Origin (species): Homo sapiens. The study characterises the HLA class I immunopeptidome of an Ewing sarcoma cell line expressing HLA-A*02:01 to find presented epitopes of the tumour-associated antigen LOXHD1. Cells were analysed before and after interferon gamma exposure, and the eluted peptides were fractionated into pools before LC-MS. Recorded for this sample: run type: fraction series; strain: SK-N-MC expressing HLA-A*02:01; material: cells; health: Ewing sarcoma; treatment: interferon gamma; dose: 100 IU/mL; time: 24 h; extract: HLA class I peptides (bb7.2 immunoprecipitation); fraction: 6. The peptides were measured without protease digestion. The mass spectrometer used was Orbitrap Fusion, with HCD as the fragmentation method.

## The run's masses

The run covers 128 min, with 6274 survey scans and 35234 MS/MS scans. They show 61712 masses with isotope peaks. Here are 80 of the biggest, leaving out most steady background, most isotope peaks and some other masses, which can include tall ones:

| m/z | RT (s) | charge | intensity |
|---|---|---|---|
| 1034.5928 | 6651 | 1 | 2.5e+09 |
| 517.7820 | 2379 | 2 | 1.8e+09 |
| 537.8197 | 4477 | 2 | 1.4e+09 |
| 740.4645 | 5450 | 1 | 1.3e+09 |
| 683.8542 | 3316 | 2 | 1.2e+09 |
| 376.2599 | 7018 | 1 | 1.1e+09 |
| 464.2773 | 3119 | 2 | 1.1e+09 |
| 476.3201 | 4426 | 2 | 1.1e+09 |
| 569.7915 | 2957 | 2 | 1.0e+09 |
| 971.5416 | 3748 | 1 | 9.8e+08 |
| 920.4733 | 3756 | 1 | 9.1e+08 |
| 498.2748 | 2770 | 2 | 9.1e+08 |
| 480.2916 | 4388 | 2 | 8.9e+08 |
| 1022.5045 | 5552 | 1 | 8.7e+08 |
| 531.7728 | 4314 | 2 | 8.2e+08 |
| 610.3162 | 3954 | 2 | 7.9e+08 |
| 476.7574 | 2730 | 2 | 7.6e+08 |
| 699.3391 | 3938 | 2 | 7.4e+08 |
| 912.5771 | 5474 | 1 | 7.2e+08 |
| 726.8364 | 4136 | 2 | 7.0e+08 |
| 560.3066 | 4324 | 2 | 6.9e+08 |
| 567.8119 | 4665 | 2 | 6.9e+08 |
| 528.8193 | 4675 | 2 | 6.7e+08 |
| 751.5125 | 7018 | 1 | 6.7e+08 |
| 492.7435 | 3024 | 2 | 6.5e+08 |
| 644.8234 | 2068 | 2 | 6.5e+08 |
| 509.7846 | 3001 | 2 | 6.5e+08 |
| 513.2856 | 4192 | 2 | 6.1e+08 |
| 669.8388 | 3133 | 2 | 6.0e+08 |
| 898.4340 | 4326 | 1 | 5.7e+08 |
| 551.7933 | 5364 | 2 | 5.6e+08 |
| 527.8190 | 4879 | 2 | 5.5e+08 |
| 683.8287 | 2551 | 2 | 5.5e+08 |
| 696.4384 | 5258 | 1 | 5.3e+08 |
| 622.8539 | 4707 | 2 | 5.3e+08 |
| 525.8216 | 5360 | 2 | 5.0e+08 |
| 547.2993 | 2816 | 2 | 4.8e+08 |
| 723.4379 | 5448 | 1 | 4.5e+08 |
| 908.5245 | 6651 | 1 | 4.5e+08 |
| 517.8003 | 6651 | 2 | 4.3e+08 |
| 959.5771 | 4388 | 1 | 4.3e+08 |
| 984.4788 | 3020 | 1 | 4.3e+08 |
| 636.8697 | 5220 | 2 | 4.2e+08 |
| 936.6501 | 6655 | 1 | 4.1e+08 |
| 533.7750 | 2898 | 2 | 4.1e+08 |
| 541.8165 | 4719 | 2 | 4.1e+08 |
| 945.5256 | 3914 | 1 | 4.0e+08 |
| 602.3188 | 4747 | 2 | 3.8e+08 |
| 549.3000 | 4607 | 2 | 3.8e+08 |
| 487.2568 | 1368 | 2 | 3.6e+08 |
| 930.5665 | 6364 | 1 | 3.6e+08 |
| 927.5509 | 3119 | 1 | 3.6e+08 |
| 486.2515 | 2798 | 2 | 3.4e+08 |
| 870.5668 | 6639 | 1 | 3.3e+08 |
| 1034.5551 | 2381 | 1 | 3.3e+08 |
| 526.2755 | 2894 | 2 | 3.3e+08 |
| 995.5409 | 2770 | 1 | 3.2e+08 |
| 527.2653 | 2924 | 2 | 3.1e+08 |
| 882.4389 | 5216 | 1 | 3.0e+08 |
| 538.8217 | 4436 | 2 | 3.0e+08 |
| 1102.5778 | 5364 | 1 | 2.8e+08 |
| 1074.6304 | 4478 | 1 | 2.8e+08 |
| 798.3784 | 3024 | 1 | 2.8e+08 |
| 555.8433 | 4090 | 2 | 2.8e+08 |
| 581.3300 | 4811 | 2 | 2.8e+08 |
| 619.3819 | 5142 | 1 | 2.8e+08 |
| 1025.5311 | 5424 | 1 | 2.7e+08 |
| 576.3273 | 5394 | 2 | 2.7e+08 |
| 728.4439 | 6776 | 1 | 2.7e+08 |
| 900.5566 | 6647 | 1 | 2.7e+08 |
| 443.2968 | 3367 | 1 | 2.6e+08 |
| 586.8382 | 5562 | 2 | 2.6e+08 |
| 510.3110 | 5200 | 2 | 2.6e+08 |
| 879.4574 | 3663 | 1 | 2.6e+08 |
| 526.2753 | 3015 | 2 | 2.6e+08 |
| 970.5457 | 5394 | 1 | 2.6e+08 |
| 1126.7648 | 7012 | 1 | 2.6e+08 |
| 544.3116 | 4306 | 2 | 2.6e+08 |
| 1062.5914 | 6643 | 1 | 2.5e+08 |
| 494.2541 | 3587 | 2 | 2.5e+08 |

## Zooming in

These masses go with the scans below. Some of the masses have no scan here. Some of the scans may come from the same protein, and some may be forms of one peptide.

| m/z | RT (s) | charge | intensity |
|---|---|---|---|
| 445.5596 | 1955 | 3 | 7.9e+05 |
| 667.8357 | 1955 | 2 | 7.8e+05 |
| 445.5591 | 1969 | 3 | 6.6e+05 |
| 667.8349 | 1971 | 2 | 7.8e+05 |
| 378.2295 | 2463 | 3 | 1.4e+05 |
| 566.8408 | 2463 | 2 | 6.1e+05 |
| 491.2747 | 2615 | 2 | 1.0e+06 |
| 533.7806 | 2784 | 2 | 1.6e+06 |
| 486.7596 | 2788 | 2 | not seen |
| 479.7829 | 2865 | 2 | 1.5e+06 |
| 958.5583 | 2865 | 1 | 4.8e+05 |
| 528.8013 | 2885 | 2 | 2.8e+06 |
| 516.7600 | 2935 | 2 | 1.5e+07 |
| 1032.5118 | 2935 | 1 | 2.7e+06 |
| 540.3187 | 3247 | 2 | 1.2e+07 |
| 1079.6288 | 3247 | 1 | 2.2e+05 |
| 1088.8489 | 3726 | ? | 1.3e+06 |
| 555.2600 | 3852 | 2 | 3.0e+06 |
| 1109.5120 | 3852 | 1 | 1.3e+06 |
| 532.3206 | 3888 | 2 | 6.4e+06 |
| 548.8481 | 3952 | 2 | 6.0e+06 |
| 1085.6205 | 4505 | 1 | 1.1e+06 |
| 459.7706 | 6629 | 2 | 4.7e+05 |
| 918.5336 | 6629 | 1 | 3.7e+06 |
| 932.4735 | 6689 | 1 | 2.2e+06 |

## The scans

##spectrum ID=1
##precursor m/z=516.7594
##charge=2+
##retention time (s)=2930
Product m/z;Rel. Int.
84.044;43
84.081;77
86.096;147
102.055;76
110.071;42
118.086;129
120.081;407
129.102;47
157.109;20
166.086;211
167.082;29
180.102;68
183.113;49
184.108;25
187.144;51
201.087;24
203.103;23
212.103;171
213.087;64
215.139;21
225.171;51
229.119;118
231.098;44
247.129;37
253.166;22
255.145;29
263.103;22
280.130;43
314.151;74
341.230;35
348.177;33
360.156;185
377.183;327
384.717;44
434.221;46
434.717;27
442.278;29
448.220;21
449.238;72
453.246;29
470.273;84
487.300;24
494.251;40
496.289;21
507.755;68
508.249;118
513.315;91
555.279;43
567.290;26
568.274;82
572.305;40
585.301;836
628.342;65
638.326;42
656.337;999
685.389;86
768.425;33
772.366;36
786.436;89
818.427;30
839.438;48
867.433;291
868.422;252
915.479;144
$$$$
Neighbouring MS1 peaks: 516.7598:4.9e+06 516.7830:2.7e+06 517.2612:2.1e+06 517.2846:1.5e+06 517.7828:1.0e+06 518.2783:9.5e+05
Suggested sequence: RLAEDAPNF
How sure: 99%
Other possibilities: none found
Peak assignments:
m/z 656.337: b6
m/z 585.301: b5
m/z 120.081: imm F
m/z 377.183: y3
m/z 867.433: b8
m/z 166.086: y1
m/z 360.156: y3-NH3
m/z 212.103: PN internal
m/z 86.096: imm L/I
m/z 508.249: parent-NH3²⁺
m/z 470.273: b4
m/z 568.274: b5-NH3
m/z 102.055: imm E
m/z 507.755: parent-H2O²⁺
m/z 628.342: a6
m/z 839.438: a8
m/z 434.221: b8²⁺
m/z 84.044: imm E-H2O
m/z 280.130: y2
m/z 638.326: b6-H2O
m/z 341.230: b3
m/z 453.246: b4-NH3
m/z 442.278: a4
m/z 567.290: b5-H2O
m/z 184.108: PN-CO internal
m/z 201.087: AE internal
m/z 253.166: b2-NH3
m/z 263.103: y2-NH3
m/z 448.220: y4

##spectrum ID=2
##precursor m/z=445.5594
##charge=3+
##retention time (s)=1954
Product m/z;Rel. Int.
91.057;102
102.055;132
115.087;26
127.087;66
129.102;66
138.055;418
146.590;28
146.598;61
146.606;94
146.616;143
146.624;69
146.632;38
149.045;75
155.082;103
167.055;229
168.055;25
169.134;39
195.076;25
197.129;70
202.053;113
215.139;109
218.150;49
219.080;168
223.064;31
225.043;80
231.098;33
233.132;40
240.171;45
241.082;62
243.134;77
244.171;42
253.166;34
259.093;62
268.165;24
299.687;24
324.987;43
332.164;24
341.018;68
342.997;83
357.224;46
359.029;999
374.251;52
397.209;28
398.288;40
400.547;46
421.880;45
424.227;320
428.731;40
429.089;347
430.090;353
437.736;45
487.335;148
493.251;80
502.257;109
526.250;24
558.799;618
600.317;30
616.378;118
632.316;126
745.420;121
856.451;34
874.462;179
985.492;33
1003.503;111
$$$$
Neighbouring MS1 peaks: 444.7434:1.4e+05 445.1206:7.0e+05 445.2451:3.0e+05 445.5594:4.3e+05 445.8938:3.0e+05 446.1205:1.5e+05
Suggested sequence: AM(+15.99)LEEEELRKA
How sure: 99%
Other possibilities: none found
Peak assignments:
m/z 558.799: y9²⁺
m/z 424.227: parent-CH4SO³⁺
m/z 874.462: y7
m/z 219.080: b2
m/z 487.335: y4
m/z 102.055: imm E
m/z 632.316: y10²⁺
m/z 745.420: y6
m/z 616.378: y5
m/z 1003.503: y8
m/z 502.257: y8²⁺
m/z 155.082: b2-CH4SO
m/z 493.251: y8-H2O²⁺
m/z 374.251: y3
m/z 218.150: y2
m/z 357.224: y3-NH3
m/z 437.736: y7²⁺
m/z 421.880: y10³⁺
m/z 244.171: y4²⁺
m/z 428.731: y7-H2O²⁺
m/z 398.288: LRK internal
m/z 856.451: y7-H2O
m/z 985.492: y8-H2O
m/z 600.317: y10-CH4SO²⁺
m/z 397.209: b4-CH4SO
m/z 332.164: b3
m/z 268.165: b3-CH4SO
m/z 526.250: b5-CH4SO
m/z 299.687: y5-H2O²⁺

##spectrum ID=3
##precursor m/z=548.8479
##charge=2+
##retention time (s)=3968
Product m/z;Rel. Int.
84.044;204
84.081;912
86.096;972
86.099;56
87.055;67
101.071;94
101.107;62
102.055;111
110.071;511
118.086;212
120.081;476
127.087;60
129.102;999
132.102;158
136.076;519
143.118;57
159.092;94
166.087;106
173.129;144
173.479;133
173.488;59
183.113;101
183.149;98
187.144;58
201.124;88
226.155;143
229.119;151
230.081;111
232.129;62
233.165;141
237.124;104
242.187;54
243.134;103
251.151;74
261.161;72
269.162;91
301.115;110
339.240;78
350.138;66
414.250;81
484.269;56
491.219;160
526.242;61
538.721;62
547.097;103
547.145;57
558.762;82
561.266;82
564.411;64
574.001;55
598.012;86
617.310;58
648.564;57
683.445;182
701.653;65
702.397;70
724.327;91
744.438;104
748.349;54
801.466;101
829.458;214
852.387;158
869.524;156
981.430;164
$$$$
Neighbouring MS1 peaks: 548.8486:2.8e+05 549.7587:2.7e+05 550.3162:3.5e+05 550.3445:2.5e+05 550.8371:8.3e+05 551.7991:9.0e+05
Suggested sequence: KVWPKLLNV
How sure: 90%
Other possibilities: none found
Peak assignments:
m/z 86.096: imm L/I
m/z 84.081: imm K-NH3
m/z 118.086: y1
m/z 683.445: y6
m/z 869.524: y7
m/z 159.092: imm W
m/z 414.250: b3
m/z 87.055: imm N
m/z 101.107: a1
m/z 232.129: y2

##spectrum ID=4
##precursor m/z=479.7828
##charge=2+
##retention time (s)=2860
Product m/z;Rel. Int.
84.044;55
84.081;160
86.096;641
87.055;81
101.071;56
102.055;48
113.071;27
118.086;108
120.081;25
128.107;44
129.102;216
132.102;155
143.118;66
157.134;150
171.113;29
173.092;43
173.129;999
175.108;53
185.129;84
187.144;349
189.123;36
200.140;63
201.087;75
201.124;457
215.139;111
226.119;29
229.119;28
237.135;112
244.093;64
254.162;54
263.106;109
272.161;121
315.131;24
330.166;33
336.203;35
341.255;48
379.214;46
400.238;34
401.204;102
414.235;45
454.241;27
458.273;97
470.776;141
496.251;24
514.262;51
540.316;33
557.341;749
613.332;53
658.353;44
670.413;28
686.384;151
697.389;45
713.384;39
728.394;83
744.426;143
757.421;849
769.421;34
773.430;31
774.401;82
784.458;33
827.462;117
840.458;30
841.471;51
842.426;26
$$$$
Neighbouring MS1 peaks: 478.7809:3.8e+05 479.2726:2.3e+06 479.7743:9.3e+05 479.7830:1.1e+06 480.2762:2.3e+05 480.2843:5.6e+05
Suggested sequence: TLDQAKAVL
How sure: 95%
Other possibilities: none found
Peak assignments:
m/z 86.096: imm L/I
m/z 187.144: a2
m/z 84.081: imm K-NH3
m/z 132.102: y1
m/z 744.426: y7
m/z 470.776: parent-H2O²⁺
m/z 827.462: b8
m/z 215.139: b2
m/z 728.394: b7
m/z 101.071: imm Q
m/z 84.044: imm Q-NH3
m/z 414.235: b8²⁺
m/z 330.166: b3
m/z 315.131: DQA internal
Probable co-eluting peptide: SLAEPRVSV, charge 2, m/z 479.27; its peaks: y1 118.086, b2 201.124, b3 272.161, b4 401.204, y5 557.341, y6 686.384, y7 757.421, b8 840.458

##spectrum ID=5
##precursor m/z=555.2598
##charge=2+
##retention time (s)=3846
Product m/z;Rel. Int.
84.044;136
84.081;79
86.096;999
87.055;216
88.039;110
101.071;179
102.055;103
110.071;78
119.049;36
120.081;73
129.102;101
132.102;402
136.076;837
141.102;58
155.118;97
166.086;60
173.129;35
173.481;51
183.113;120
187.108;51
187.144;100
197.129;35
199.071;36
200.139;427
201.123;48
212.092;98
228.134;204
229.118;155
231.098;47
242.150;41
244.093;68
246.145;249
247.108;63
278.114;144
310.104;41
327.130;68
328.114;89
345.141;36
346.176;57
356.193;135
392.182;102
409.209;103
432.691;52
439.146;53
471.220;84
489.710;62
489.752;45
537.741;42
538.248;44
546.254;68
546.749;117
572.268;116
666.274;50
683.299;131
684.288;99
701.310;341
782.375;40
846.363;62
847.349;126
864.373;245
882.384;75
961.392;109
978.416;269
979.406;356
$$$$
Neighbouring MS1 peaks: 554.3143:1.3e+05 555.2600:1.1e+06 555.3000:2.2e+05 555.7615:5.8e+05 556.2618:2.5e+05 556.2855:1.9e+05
Suggested sequence: NLQDTEYNL
How sure: 99%
Other possibilities: none found
Peak assignments:
m/z 86.096: imm L/I
m/z 136.076: imm Y
m/z 200.139: a2
m/z 132.102: y1
m/z 701.310: b6
m/z 978.416: b8
m/z 246.145: y2
m/z 864.373: b7
m/z 87.055: a1
m/z 228.134: b2
m/z 101.071: imm Q
m/z 229.118: y2-NH3
m/z 278.114: YN internal
m/z 84.044: imm E-H2O
m/z 356.193: b3
m/z 683.299: b6-H2O
m/z 847.349: b7-NH3
m/z 546.749: parent-NH3²⁺
m/z 572.268: b5
m/z 88.039: imm D
m/z 961.392: b8-NH3
m/z 409.209: y3
m/z 102.055: imm E
m/z 392.182: y3-NH3
m/z 684.288: b6-NH3
m/z 471.220: b4
m/z 882.384: y7
m/z 244.093: QD internal
m/z 327.130: QDT-H2O internal
m/z 546.254: parent-H2O²⁺
m/z 846.363: b7-H2O
m/z 231.098: TE internal
m/z 538.248: y4
m/z 242.150: LQ internal
m/z 345.141: QDT internal

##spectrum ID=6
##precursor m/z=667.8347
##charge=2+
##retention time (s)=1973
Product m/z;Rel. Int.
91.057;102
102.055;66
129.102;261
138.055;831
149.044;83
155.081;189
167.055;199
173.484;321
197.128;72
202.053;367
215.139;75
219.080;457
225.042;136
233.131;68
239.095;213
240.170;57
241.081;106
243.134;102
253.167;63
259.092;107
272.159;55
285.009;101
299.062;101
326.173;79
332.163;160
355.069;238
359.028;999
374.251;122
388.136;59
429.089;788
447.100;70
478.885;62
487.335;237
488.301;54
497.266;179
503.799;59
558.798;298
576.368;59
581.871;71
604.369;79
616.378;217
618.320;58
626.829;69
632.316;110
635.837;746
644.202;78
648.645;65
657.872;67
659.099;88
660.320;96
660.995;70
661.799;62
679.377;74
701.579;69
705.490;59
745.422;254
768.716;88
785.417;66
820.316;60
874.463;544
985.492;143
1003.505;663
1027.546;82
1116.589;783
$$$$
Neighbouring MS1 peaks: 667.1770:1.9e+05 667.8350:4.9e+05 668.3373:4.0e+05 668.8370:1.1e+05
The same neutral mass as scan 2, in a different charge state and at about the same time. The peaks in common include scan 2's y3, y4, y5, y6, y7, y8, y9²⁺ and y10²⁺.
Suggested sequence: AM(+15.99)LEEEELRKA
How sure: 99%
Other possibilities: none found
Peak assignments:
m/z 1116.589: y9
m/z 635.837: parent-CH4SO²⁺
m/z 1003.505: y8
m/z 874.463: y7
m/z 219.080: b2
m/z 558.798: y9²⁺
m/z 745.422: y6
m/z 487.335: y4
m/z 616.378: y5
m/z 155.081: b2-CH4SO
m/z 332.163: b3
m/z 985.492: y8-H2O
m/z 374.251: y3
m/z 632.316: y10²⁺
m/z 102.055: imm E
m/z 388.136: EEE internal

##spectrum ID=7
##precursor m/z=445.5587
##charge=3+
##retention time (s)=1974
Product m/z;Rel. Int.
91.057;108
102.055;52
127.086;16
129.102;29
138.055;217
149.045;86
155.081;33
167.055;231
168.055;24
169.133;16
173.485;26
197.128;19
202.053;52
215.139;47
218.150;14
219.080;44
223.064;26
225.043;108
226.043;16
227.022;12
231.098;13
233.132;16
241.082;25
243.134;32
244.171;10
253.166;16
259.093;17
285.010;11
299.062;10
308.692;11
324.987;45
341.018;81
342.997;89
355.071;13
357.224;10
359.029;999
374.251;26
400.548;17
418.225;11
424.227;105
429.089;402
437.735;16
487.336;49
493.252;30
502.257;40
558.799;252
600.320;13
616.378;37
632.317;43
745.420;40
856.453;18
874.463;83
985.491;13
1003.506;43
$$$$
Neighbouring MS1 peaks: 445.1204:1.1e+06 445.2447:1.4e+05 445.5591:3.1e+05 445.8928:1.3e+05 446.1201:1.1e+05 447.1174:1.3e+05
Same neutral mass as scan 6, in a different charge state and at about the same time. Shared peaks include scan 6's y3, y4, y5, y6, y7, y8, y9²⁺ and y10²⁺.
Suggested sequence: AM(+15.99)LEEEELRKA
How sure: 99%
Other possibilities: none found
Peak assignments:
m/z 558.799: y9²⁺
m/z 424.227: parent-CH4SO³⁺
m/z 874.463: y7
m/z 102.055: imm E
m/z 487.336: y4
m/z 219.080: b2
m/z 632.317: y10²⁺
m/z 1003.506: y8
m/z 502.257: y8²⁺
m/z 745.420: y6
m/z 616.378: y5
m/z 155.081: b2-CH4SO
m/z 493.252: y8-H2O²⁺
m/z 374.251: y3
m/z 856.453: y7-H2O
m/z 437.735: y7²⁺
m/z 218.150: y2
m/z 985.491: y8-H2O
m/z 600.320: y10-CH4SO²⁺
m/z 308.692: y5²⁺
m/z 244.171: y4²⁺
m/z 357.224: y3-NH3

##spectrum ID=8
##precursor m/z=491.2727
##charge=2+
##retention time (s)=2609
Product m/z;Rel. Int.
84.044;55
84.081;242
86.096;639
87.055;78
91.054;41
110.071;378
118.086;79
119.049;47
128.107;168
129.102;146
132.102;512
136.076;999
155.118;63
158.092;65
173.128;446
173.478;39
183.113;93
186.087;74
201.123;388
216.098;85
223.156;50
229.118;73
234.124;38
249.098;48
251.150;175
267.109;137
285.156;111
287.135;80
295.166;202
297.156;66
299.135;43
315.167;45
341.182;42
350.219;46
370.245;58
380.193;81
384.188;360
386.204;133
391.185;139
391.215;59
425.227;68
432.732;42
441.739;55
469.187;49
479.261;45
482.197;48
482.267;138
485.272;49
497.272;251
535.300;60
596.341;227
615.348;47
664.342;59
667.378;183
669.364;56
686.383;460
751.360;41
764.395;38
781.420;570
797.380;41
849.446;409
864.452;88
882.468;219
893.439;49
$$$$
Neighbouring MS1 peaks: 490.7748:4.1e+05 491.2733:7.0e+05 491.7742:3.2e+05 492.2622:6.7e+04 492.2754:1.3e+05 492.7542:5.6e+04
Suggested sequence: VTNAVLHEV
How sure: 99%
Other possibilities: none found
Peak assignments:
m/z 86.096: imm L/I
m/z 781.420: y7
m/z 173.128: a2
m/z 201.123: b2
m/z 110.071: imm H
m/z 384.188: y3
m/z 497.272: y4
m/z 596.341: y5
m/z 882.468: y8
m/z 667.378: y6
m/z 251.150: LH internal
m/z 482.267: parent-H2O²⁺
m/z 267.109: HE internal
m/z 386.204: b4
m/z 285.156: NAV internal
m/z 183.113: b2-H2O
m/z 864.452: b8
m/z 216.098: TN internal
m/z 380.193: LHE internal
m/z 287.135: TNA internal
m/z 118.086: y1
m/z 87.055: imm N
m/z 186.087: NA internal
m/z 229.118: y2-H2O
m/z 297.156: b3-H2O
m/z 158.092: NA-CO internal
m/z 391.215: y7²⁺
m/z 441.739: y8²⁺
m/z 84.044: imm E-H2O
m/z 223.156: LH-CO internal
m/z 485.272: b5
m/z 249.098: HE-H2O internal
m/z 350.219: VLH internal
m/z 315.167: b3
m/z 479.261: y4-H2O
m/z 432.732: b8²⁺
m/z 764.395: y7-NH3
Probable co-eluting peptide: KLQSGTAYL, charge 2, m/z 490.77; its peaks: y1 132.102, y2 295.166, b3 370.245, b6 615.348, b7 686.383, b8 849.446

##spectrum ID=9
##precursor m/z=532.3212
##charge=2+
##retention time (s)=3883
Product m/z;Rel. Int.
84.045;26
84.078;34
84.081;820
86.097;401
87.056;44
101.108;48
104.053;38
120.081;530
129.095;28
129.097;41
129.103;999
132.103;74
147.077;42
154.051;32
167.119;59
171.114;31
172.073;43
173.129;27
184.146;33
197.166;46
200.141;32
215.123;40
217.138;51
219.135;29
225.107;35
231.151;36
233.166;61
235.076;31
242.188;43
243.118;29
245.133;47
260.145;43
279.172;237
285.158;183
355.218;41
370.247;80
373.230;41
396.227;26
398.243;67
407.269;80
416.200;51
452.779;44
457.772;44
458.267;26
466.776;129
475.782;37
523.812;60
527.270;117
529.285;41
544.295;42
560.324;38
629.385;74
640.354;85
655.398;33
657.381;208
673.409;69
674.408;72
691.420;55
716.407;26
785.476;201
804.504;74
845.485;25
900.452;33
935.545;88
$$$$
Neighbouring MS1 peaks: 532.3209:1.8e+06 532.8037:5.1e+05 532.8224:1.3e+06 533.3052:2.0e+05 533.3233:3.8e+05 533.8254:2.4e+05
Suggested sequence: KMLGNIKFI
How sure: 99%
Other possibilities: none found
Peak assignments:
m/z 84.081: imm K-NH3
m/z 120.081: imm F
m/z 86.097: imm L/I
m/z 279.172: y2
m/z 657.381: b6
m/z 785.476: b7
m/z 285.158: LGN internal
m/z 466.776: b8²⁺
m/z 527.270: b5-NH3
m/z 935.545: y8
m/z 640.354: b6-NH3
m/z 407.269: y3
m/z 132.103: y1
m/z 804.504: y7
m/z 629.385: a6
m/z 398.243: LGNI internal
m/z 523.812: parent-NH3²⁺
m/z 691.420: y6
m/z 217.138: ML-CO internal
m/z 416.200: MLGN internal
m/z 101.108: a1
m/z 245.133: ML internal
m/z 87.056: imm N
m/z 457.772: b8-H2O²⁺
m/z 172.073: GN internal
m/z 260.145: b2
m/z 242.188: IK internal
m/z 544.295: b5
m/z 373.230: b3
m/z 355.218: b3-H2O
m/z 104.053: imm M
m/z 171.114: LG internal
m/z 243.118: b2-NH3
m/z 458.267: b8-NH3²⁺

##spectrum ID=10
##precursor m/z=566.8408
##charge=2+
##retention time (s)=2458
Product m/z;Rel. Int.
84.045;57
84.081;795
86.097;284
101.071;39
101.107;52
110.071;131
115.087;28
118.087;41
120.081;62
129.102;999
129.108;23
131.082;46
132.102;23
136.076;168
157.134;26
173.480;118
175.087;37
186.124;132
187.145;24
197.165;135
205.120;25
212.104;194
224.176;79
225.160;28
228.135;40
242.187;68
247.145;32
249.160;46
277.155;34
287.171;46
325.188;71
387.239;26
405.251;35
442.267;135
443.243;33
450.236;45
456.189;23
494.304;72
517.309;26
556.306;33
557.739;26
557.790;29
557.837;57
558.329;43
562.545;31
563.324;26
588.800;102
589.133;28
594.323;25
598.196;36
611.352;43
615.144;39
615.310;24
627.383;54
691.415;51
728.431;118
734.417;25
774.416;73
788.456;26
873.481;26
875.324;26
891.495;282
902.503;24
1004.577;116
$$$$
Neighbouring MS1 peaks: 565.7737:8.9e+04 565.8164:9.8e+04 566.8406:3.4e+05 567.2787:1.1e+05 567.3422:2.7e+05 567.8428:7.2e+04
Suggested sequence: KLYTGKPNLV
How sure: 99%
Other possibilities: none found
Peak assignments:
m/z 84.081: imm K-NH3
m/z 86.097: imm L/I
m/z 891.495: y8
m/z 136.076: imm Y
m/z 442.267: y4
m/z 728.431: y7
m/z 1004.577: y9
m/z 224.176: b2-H2O
m/z 325.188: PNL internal
m/z 242.187: b2
m/z 557.837: parent-H2O²⁺
m/z 627.383: y6
m/z 101.107: a1
m/z 691.415: b6
m/z 287.171: TGK internal
m/z 450.236: YTGK internal
m/z 558.329: parent-NH3²⁺
m/z 118.087: y1
m/z 405.251: b3
m/z 443.243: b8-NH3²⁺
m/z 225.160: b2-NH3
m/z 387.239: b3-H2O
m/z 873.481: y8-H2O
m/z 563.324: b5
m/z 902.503: b8

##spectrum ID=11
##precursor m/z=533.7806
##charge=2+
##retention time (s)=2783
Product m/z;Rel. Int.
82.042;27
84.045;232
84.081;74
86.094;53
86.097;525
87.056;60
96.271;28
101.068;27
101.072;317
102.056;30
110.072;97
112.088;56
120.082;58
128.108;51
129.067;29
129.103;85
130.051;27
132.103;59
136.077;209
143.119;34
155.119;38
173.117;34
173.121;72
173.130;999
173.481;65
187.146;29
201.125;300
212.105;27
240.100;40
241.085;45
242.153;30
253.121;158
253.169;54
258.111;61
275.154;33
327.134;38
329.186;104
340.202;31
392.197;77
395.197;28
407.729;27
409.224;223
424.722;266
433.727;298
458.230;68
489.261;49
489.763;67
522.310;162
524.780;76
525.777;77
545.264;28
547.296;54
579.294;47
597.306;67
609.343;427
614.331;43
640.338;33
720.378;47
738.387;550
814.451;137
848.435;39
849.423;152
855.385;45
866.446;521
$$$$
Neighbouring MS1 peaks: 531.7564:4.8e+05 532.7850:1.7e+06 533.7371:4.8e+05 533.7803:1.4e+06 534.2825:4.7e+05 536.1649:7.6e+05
Suggested sequence: SLQESIRYA
How sure: 99%
Other possibilities: none found
Peak assignments:
m/z 173.130: a2
m/z 738.387: y6
m/z 86.097: imm L/I
m/z 866.446: y7
m/z 609.343: y5
m/z 101.072: imm Q
m/z 201.125: b2
m/z 433.727: y7²⁺
m/z 424.722: y7-H2O²⁺
m/z 84.045: imm E-H2O
m/z 409.224: y3
m/z 136.077: imm Y
m/z 522.310: y4
m/z 253.121: y2
m/z 849.423: y7-NH3
m/z 814.451: b7
m/z 329.186: b3
m/z 392.197: y3-NH3
m/z 524.780: parent-H2O²⁺
m/z 458.230: b4
m/z 258.111: QE internal
m/z 112.088: imm R-NH3
m/z 489.261: b8²⁺
m/z 720.378: y6-H2O
m/z 240.100: QE-H2O internal
m/z 848.435: y7-H2O
m/z 640.338: b6-H2O
m/z 102.056: imm E
m/z 242.153: LQ internal
m/z 545.264: b5
m/z 407.729: b7²⁺

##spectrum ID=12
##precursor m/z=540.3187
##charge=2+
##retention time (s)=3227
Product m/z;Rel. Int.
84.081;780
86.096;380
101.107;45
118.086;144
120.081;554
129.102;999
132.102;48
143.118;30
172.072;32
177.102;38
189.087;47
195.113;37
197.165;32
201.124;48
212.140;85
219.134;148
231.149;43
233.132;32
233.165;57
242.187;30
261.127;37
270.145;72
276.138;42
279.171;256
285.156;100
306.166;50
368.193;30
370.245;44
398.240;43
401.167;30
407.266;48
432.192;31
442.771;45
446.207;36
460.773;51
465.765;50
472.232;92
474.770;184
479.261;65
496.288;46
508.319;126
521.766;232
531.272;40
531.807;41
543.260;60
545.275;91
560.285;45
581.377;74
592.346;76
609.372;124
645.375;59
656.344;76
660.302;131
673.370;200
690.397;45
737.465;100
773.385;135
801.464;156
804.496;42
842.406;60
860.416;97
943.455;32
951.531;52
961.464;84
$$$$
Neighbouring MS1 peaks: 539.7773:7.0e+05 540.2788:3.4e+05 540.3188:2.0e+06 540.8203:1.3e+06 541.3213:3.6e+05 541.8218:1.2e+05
Compared with scan 9, the neutral mass is about 16.00 Da heavier. The peaks in common include scan 9's y1, y2, y3 and y7. Shifted by that mass, divided by the ion's charge: scan 9's b2 to 276.138, b5 to 560.285, b6 to 673.370, b7 to 801.464, b8²⁺ to 474.770.
Suggested sequence: KM(+15.99)LGNIKFI
How sure: 99%
Other possibilities: none found
Peak assignments:
m/z 84.081: imm K-NH3
m/z 120.081: imm F
m/z 86.096: imm L/I
m/z 279.171: y2
m/z 673.370: b6
m/z 474.770: b8²⁺
m/z 801.464: b7
m/z 508.319: parent-CH4SO²⁺
m/z 609.372: b6-CH4SO
m/z 737.465: b7-CH4SO
m/z 285.156: LGN internal
m/z 212.140: b2-CH4SO
m/z 656.344: b6-NH3
m/z 543.260: b5-NH3
m/z 645.375: a6
m/z 951.531: y8
m/z 465.765: b8-H2O²⁺
m/z 132.102: y1
m/z 407.266: y3
m/z 496.288: b5-CH4SO
m/z 560.285: b5
m/z 101.107: a1
m/z 398.240: LGNI internal
m/z 804.496: y7
m/z 276.138: b2
m/z 531.807: parent-NH3²⁺
m/z 432.192: M(+15.99)LGN internal
Probable co-eluting peptide: KMADVDISTV, charge 2, m/z 539.78; its peaks: y1 118.086, y2 219.134, y3 306.166, b4 446.207, b5 545.275, b6 660.302, b7 773.385, b8 860.416, b9 961.464

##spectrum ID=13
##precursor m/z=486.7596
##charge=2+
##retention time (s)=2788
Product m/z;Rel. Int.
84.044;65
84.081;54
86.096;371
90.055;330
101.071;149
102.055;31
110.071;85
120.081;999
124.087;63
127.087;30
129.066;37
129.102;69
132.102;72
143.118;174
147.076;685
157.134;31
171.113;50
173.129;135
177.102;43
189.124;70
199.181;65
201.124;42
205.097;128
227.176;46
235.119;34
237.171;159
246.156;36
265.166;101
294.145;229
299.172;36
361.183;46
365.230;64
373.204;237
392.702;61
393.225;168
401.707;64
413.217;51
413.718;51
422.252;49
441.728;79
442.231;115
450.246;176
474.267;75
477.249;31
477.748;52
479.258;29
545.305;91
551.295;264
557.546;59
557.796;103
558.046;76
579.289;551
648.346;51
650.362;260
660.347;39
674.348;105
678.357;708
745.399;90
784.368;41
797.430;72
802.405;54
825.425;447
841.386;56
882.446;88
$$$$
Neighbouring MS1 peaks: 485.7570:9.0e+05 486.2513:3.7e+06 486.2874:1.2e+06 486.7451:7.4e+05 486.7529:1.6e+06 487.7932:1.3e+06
Suggested sequence: GLQEALDRA
How sure: 99%
Other possibilities: none found
Peak assignments:
m/z 86.096: imm L/I
m/z 90.055: y1
m/z 143.118: a2
m/z 101.071: imm Q
m/z 442.231: b8²⁺
m/z 674.348: y6
m/z 545.305: y5
m/z 474.267: y4
m/z 84.044: imm E-H2O
m/z 401.707: y7²⁺
m/z 392.702: y7-H2O²⁺
m/z 802.405: y7
m/z 171.113: b2
m/z 361.183: y3
m/z 246.156: y2
m/z 299.172: b3
m/z 102.055: imm E

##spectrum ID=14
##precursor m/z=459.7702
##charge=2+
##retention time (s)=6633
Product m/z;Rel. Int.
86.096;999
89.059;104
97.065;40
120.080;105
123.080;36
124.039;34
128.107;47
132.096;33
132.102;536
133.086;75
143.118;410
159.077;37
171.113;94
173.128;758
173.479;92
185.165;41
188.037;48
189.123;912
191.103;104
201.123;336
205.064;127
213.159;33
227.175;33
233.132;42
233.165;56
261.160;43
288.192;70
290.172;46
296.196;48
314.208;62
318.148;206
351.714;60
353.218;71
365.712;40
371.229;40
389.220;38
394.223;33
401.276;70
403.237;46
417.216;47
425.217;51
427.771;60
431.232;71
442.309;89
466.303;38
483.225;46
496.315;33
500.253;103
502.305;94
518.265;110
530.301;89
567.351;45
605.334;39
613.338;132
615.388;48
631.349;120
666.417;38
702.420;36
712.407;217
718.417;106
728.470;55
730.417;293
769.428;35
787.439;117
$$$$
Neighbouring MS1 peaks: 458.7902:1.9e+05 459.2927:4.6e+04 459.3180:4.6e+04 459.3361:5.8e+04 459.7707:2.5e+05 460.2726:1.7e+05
Suggested sequence: SILGM(+15.99)LVGL
How sure: 99%
Other possibilities: none found
Peak assignments:
m/z 86.096: imm L/I
m/z 189.123: y2
m/z 173.128: a2
m/z 132.102: y1
m/z 201.123: b2
m/z 730.417: b7
m/z 712.407: b7-H2O
m/z 318.148: LGM(+15.99) internal
m/z 613.338: b6-H2O
m/z 205.064: GM(+15.99) internal
m/z 631.349: b6
m/z 787.439: b8
m/z 518.265: b5
m/z 718.417: y7
m/z 500.253: b5-H2O
m/z 171.113: y2-H2O
m/z 431.232: ILGM(+15.99) internal
m/z 353.218: b4-H2O
m/z 401.276: y4
m/z 288.192: y3
m/z 314.208: b3
m/z 427.771: parent-CH4SO²⁺
m/z 296.196: b3-H2O
m/z 417.216: GM(+15.99)LV internal
m/z 567.351: b6-CH4SO
m/z 185.165: LV-CO internal
m/z 371.229: b4
m/z 605.334: y6
m/z 666.417: b7-CH4SO
m/z 702.420: a7
m/z 769.428: b8-H2O
m/z 227.175: IL internal
m/z 213.159: LV internal

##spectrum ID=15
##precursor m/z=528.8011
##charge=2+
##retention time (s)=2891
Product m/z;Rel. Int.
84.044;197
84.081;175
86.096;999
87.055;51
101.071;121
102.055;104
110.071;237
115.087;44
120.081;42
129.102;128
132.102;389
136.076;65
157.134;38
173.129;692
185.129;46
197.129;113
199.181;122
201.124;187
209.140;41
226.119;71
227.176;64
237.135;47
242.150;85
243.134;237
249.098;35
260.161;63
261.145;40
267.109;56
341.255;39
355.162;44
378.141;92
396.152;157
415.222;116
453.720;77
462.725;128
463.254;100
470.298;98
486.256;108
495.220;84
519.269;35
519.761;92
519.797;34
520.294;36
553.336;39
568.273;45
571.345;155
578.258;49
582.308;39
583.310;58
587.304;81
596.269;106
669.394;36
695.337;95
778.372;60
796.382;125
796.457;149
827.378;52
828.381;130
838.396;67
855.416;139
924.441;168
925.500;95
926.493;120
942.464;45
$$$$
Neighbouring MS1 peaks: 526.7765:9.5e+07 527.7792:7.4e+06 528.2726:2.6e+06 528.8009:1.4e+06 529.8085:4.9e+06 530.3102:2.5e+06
Suggested sequence: KVLETPQEI
How sure: 99%
Other possibilities: none found
Peak assignments:
m/z 86.096: imm L/I
m/z 132.102: y1
m/z 243.134: y2-H2O
m/z 84.044: imm E-H2O
m/z 84.081: imm K-NH3
m/z 571.345: b5
m/z 796.457: b7
m/z 101.071: imm Q
m/z 486.256: y4
m/z 102.055: imm E
m/z 463.254: b8²⁺
m/z 470.298: b4
m/z 925.500: b8
m/z 587.304: y5
m/z 355.162: PQE internal
m/z 261.145: y2
m/z 341.255: b3
m/z 553.336: b5-H2O
m/z 520.294: parent-H2O²⁺ M+1
m/z 519.797: parent-H2O²⁺

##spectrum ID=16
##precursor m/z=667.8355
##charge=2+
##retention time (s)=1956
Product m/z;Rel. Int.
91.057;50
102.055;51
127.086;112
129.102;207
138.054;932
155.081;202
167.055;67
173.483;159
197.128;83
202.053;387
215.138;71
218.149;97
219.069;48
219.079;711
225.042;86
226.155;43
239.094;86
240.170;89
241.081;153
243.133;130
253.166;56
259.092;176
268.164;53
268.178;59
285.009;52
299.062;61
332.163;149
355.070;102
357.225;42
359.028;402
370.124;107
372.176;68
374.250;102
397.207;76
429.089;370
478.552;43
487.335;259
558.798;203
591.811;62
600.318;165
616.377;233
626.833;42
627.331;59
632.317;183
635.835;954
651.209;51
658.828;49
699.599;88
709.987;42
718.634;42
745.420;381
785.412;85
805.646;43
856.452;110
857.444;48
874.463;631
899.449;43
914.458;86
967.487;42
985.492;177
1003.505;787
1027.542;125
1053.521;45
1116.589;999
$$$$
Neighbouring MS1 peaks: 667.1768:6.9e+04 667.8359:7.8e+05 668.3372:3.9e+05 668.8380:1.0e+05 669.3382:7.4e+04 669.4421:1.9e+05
Same neutral mass as scan 2, in a different charge state and at about the same time. The peaks in common include scan 2's y3, y4, y5, y6, y7, y8, y9²⁺ and y10²⁺.
Suggested sequence: AM(+15.99)LEEEELRKA
How sure: 99%
Other possibilities: none found
Peak assignments:
m/z 1116.589: y9
m/z 635.835: parent-CH4SO²⁺
m/z 1003.505: y8
m/z 219.079: b2
m/z 874.463: y7
m/z 745.420: y6
m/z 487.335: y4
m/z 616.377: y5
m/z 558.798: y9²⁺
m/z 155.081: b2-CH4SO
m/z 632.317: y10²⁺
m/z 985.492: y8-H2O
m/z 259.092: EE internal
m/z 600.318: y10-CH4SO²⁺
m/z 241.081: EE-H2O internal
m/z 332.163: b3
m/z 243.133: LE internal
m/z 856.452: y7-H2O
m/z 374.250: y3
m/z 218.149: y2
m/z 397.207: b4-CH4SO
m/z 215.138: LE-CO internal
m/z 372.176: LEE internal
m/z 268.164: b3-CH4SO
m/z 102.055: imm E
m/z 658.828: parent-H2O²⁺
m/z 1053.521: b9-CH4SO
m/z 357.225: y3-NH3

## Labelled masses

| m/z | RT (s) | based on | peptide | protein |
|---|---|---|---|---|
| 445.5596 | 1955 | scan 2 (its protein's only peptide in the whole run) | AM(+15.99)LEEEELRKA | ARL1 (rests on one peptide) |
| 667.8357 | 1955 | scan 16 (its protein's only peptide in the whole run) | AM(+15.99)LEEEELRKA | ARL1 (rests on one peptide) |
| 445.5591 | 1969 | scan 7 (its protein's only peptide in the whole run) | AM(+15.99)LEEEELRKA | ARL1 (rests on one peptide) |
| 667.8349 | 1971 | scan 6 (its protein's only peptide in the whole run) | AM(+15.99)LEEEELRKA | ARL1 (rests on one peptide) |
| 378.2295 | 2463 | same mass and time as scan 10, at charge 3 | KLYTGKPNLV | ERG28 |
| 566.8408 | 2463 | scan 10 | KLYTGKPNLV | ERG28 |
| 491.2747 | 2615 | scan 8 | VTNAVLHEV | FTO |
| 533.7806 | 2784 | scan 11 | SLQESIRYA | NAT10 |
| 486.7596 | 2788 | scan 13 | GLQEALDRA | CIT |
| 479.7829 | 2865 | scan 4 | TLDQAKAVL | NAT10 |
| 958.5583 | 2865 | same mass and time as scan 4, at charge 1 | TLDQAKAVL | NAT10 |
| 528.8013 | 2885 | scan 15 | KVLETPQEI | NAT10 |
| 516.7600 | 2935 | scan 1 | RLAEDAPNF | EIF4G2 |
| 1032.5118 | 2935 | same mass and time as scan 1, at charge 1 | RLAEDAPNF | EIF4G2 |
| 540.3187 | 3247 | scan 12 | KM(+15.99)LGNIKFI | EIF4G2 |
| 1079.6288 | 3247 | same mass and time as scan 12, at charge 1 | KM(+15.99)LGNIKFI | EIF4G2 |
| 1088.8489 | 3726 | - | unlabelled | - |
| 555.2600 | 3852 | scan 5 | NLQDTEYNL | ATM |
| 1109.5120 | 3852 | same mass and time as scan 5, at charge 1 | NLQDTEYNL | ATM |
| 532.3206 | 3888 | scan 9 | KMLGNIKFI | EIF4G2 |
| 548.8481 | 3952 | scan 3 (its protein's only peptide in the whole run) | KVWPKLLNV | TBC1D20 (rests on one peptide) |
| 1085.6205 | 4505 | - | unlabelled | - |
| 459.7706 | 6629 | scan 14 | SILGM(+15.99)LVGL | ERG28 |
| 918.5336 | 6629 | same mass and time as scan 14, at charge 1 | SILGM(+15.99)LVGL | ERG28 |
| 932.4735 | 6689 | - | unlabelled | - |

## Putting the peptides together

- Scans 1, 9 and 12: 2 peptides of Eukaryotic translation initiation factor 4 gamma 2 (EIF4G2, P78344). These scans cover residues 138-146 and 206-214 of its 907 residues.
- Scans 4, 11 and 15: 3 peptides of RNA cytidine acetyltransferase (NAT10, Q9H0A0). These scans cover residues 257-265, 464-472 and 662-670 of its 1025 residues.
- Scans 10 and 14: 2 peptides of Ergosterol biosynthetic protein 28 homolog (ERG28, Q9UKR5). These scans cover residues 36-45 and 117-125 of its 140 residues.